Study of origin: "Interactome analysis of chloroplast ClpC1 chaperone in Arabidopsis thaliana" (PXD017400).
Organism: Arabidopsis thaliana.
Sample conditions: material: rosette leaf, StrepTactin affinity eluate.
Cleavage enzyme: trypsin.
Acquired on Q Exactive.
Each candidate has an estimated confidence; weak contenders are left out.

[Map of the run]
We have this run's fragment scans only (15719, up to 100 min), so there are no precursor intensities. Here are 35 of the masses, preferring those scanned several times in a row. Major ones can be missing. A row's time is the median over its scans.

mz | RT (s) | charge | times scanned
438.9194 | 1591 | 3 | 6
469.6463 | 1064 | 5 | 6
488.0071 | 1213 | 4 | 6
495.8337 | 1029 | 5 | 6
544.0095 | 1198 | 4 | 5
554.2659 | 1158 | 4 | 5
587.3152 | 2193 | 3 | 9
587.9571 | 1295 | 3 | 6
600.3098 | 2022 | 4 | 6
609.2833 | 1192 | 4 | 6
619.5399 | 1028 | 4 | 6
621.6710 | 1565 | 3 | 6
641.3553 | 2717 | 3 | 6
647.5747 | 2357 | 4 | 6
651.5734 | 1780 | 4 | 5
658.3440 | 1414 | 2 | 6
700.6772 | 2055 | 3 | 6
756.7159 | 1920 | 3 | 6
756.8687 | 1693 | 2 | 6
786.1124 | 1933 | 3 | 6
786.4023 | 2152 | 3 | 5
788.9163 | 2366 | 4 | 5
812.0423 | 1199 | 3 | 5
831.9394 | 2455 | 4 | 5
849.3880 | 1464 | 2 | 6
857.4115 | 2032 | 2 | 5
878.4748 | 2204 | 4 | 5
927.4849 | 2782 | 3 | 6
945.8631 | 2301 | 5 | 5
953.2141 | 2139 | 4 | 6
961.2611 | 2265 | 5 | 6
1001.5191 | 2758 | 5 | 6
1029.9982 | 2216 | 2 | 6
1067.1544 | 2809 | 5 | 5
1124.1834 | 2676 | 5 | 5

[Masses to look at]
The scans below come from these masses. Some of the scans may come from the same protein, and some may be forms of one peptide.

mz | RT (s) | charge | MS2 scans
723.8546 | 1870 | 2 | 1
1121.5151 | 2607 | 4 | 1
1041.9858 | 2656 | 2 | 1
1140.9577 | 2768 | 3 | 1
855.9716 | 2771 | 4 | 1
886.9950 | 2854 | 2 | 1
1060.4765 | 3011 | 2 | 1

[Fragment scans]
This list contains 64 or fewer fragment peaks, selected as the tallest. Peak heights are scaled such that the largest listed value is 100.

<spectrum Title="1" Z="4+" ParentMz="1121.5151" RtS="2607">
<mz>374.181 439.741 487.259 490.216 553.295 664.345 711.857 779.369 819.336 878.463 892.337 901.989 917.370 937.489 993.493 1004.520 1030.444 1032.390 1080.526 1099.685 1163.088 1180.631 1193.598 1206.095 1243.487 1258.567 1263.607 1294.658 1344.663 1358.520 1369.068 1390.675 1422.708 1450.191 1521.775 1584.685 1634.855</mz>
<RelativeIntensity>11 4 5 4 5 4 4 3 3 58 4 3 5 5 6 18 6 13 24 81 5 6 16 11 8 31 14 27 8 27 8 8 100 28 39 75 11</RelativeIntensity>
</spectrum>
Sequences that fit:
#1 LIDTDGDYHIDPNDPNYDSGEEPFELVGATLSDPLDDYKK [highly likely, 90%]
Protein: MA3 DOMAIN-CONTAINING TRANSLATION REGULATORY FACTOR 3 (MRF3, Q8W4Q4)
Matched peaks: 553.295: y4+, 878.463: y7+, 439.741: y7++, 993.493: y8+, 1080.526: y9+, 1193.598: y10+, 1294.658: y11+, 1422.708: y13+, 711.857: y13++, 1521.775: y14+, 1634.855: y15+, 1004.520: y18++, 1450.191: y26++, 1030.444: b9+, 1258.567: b11+, 1584.685: b14+, 487.259: int(PFEL)

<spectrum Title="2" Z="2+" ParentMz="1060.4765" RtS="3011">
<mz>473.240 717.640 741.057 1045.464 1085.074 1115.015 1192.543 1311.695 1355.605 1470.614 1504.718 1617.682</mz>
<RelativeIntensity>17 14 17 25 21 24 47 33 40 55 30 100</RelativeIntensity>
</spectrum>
Sequences that fit:
#1 YEPLFDYFSDFSSEAFR [highly likely, 90%]
Protein: Isoleucine--tRNA ligase, cytoplasmic (At4g10320, F4JLM5)
Matched peaks: 1045.464: y9+, 1192.543: y10+, 1355.605: y11+, 1470.614: y12+, 1617.682: y13+, 473.240: int(PLFD)

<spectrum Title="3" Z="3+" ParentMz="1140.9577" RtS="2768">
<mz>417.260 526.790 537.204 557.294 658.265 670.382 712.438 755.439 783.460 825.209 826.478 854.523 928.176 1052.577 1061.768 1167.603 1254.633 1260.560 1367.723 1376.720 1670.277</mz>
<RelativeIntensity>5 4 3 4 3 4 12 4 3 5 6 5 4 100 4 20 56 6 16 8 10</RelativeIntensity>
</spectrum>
Sequences that fit:
#1 VALTGDIIALAGLKDTITGETLSDPENPVVLER [highly likely, 90%]
Protein: Elongation factor G, chloroplastic (CPEFG, Q9SI75)
Matched peaks: 712.438: y6+, 826.478: y7+, 1052.577: y9+, 526.790: y9++, 1167.603: y10+, 1254.633: y11+, 1367.723: y12+, 557.294: b6+, 670.382: b7+, 783.460: b8+

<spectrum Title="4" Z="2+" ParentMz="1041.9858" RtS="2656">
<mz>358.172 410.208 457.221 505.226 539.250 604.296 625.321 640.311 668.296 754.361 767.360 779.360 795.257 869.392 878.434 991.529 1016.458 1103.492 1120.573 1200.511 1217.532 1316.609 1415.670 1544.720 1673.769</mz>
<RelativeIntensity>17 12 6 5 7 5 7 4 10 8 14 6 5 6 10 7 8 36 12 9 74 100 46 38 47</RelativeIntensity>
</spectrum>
Sequences that fit:
#1 YFVEEVVNSFDESDLYK [almost certain, 99%]
Protein: Sucrose-phosphate synthase 4 (SPS4, F4JLK2)
Matched peaks: 625.321: y5+, 754.361: y6+, 869.392: y7+, 1016.458: y8+, 1103.492: y9+, 1217.532: y10+, 1316.609: y11+, 1415.670: y12+, 1544.720: y13+, 1673.769: y14+, 410.208: b3+, 539.250: b4+, 668.296: b5+, 767.360: b6+, 1200.511: y10-NH3+

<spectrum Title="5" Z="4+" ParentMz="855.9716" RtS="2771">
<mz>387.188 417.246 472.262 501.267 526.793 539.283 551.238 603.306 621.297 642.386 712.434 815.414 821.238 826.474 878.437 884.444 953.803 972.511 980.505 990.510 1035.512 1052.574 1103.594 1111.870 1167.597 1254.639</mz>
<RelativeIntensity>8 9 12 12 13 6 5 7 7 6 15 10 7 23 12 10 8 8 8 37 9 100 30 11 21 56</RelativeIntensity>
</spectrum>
The same neutral mass as scan 3, in a different charge state and at about the same time. Shared peaks include scan 3's y6+, y7+, y9+, y9++, y10+ and y11+.
Sequences that fit:
#1 VALTGDIIALAGLKDTITGETLSDPENPVVLER [about even, 60%]
Protein: Elongation factor G, chloroplastic (CPEFG, Q9SI75), if the peptide is right
Matched peaks: 417.246: y3+, 712.434: y6+, 826.474: y7+, 1052.574: y9+, 526.793: y9++, 1167.597: y10+, 1254.639: y11+, 878.437: y16++, 539.283: b6-H2O+, 387.188: int(LTGD)

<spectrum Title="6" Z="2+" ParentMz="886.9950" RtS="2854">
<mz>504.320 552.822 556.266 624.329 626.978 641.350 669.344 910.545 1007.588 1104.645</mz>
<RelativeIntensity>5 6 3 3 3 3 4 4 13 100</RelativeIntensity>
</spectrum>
Sequences that fit:
#1 FFFNLPPPTDLIPVR [highly likely, 90%]
Protein: Protein PHYLLO, chloroplastic (PHYLLO, Q15KI9)
Matched peaks: 910.545: y8+, 1007.588: y9+, 1104.645: y10+, 552.822: y10++, 556.266: b4+, 669.344: b5+, 641.350: a5+

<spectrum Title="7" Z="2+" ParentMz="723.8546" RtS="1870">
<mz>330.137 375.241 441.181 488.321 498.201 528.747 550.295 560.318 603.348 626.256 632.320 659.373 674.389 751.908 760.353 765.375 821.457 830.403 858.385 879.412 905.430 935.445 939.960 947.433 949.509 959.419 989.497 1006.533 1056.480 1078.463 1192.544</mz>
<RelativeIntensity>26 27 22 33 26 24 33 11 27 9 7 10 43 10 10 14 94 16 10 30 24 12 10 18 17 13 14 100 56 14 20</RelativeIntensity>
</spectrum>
Sequences that fit:
#1 (pyro)-QSGGQGQFADITVR [almost certain, 99%]
Protein: Elongation factor G, chloroplastic (CPEFG, Q9SI75)
Matched peaks: 375.241: y3+, 488.321: y4+, 603.348: y5+, 674.389: y6+, 821.457: y7+, 949.509: y8+, 1006.533: y9+, 441.181: b5+, 498.201: b6+, 626.256: b7+, 989.497: y9-NH3+

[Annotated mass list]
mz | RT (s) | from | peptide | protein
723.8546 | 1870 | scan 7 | (pyro)-QSGGQGQFADITVR | CPEFG
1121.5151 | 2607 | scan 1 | LIDTDGDYHIDPNDPNYDSGEEPFELVGATLSDPLDDYKK | MRF3
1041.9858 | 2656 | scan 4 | YFVEEVVNSFDESDLYK | SPS4
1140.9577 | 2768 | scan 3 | VALTGDIIALAGLKDTITGETLSDPENPVVLER | CPEFG
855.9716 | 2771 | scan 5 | VALTGDIIALAGLKDTITGETLSDPENPVVLER (uncertain) | CPEFG, if the peptide is right
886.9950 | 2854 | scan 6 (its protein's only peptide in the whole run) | FFFNLPPPTDLIPVR | PHYLLO (rests on one peptide)
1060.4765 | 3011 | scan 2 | YEPLFDYFSDFSSEAFR | At4g10320

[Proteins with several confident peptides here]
- Scans 3 and 7: 2 peptides of Elongation factor G, chloroplastic (CPEFG, Q9SI75). These scans cover residues 455-487 and 586-599 of its 783 residues. Scan 5 may belong here too.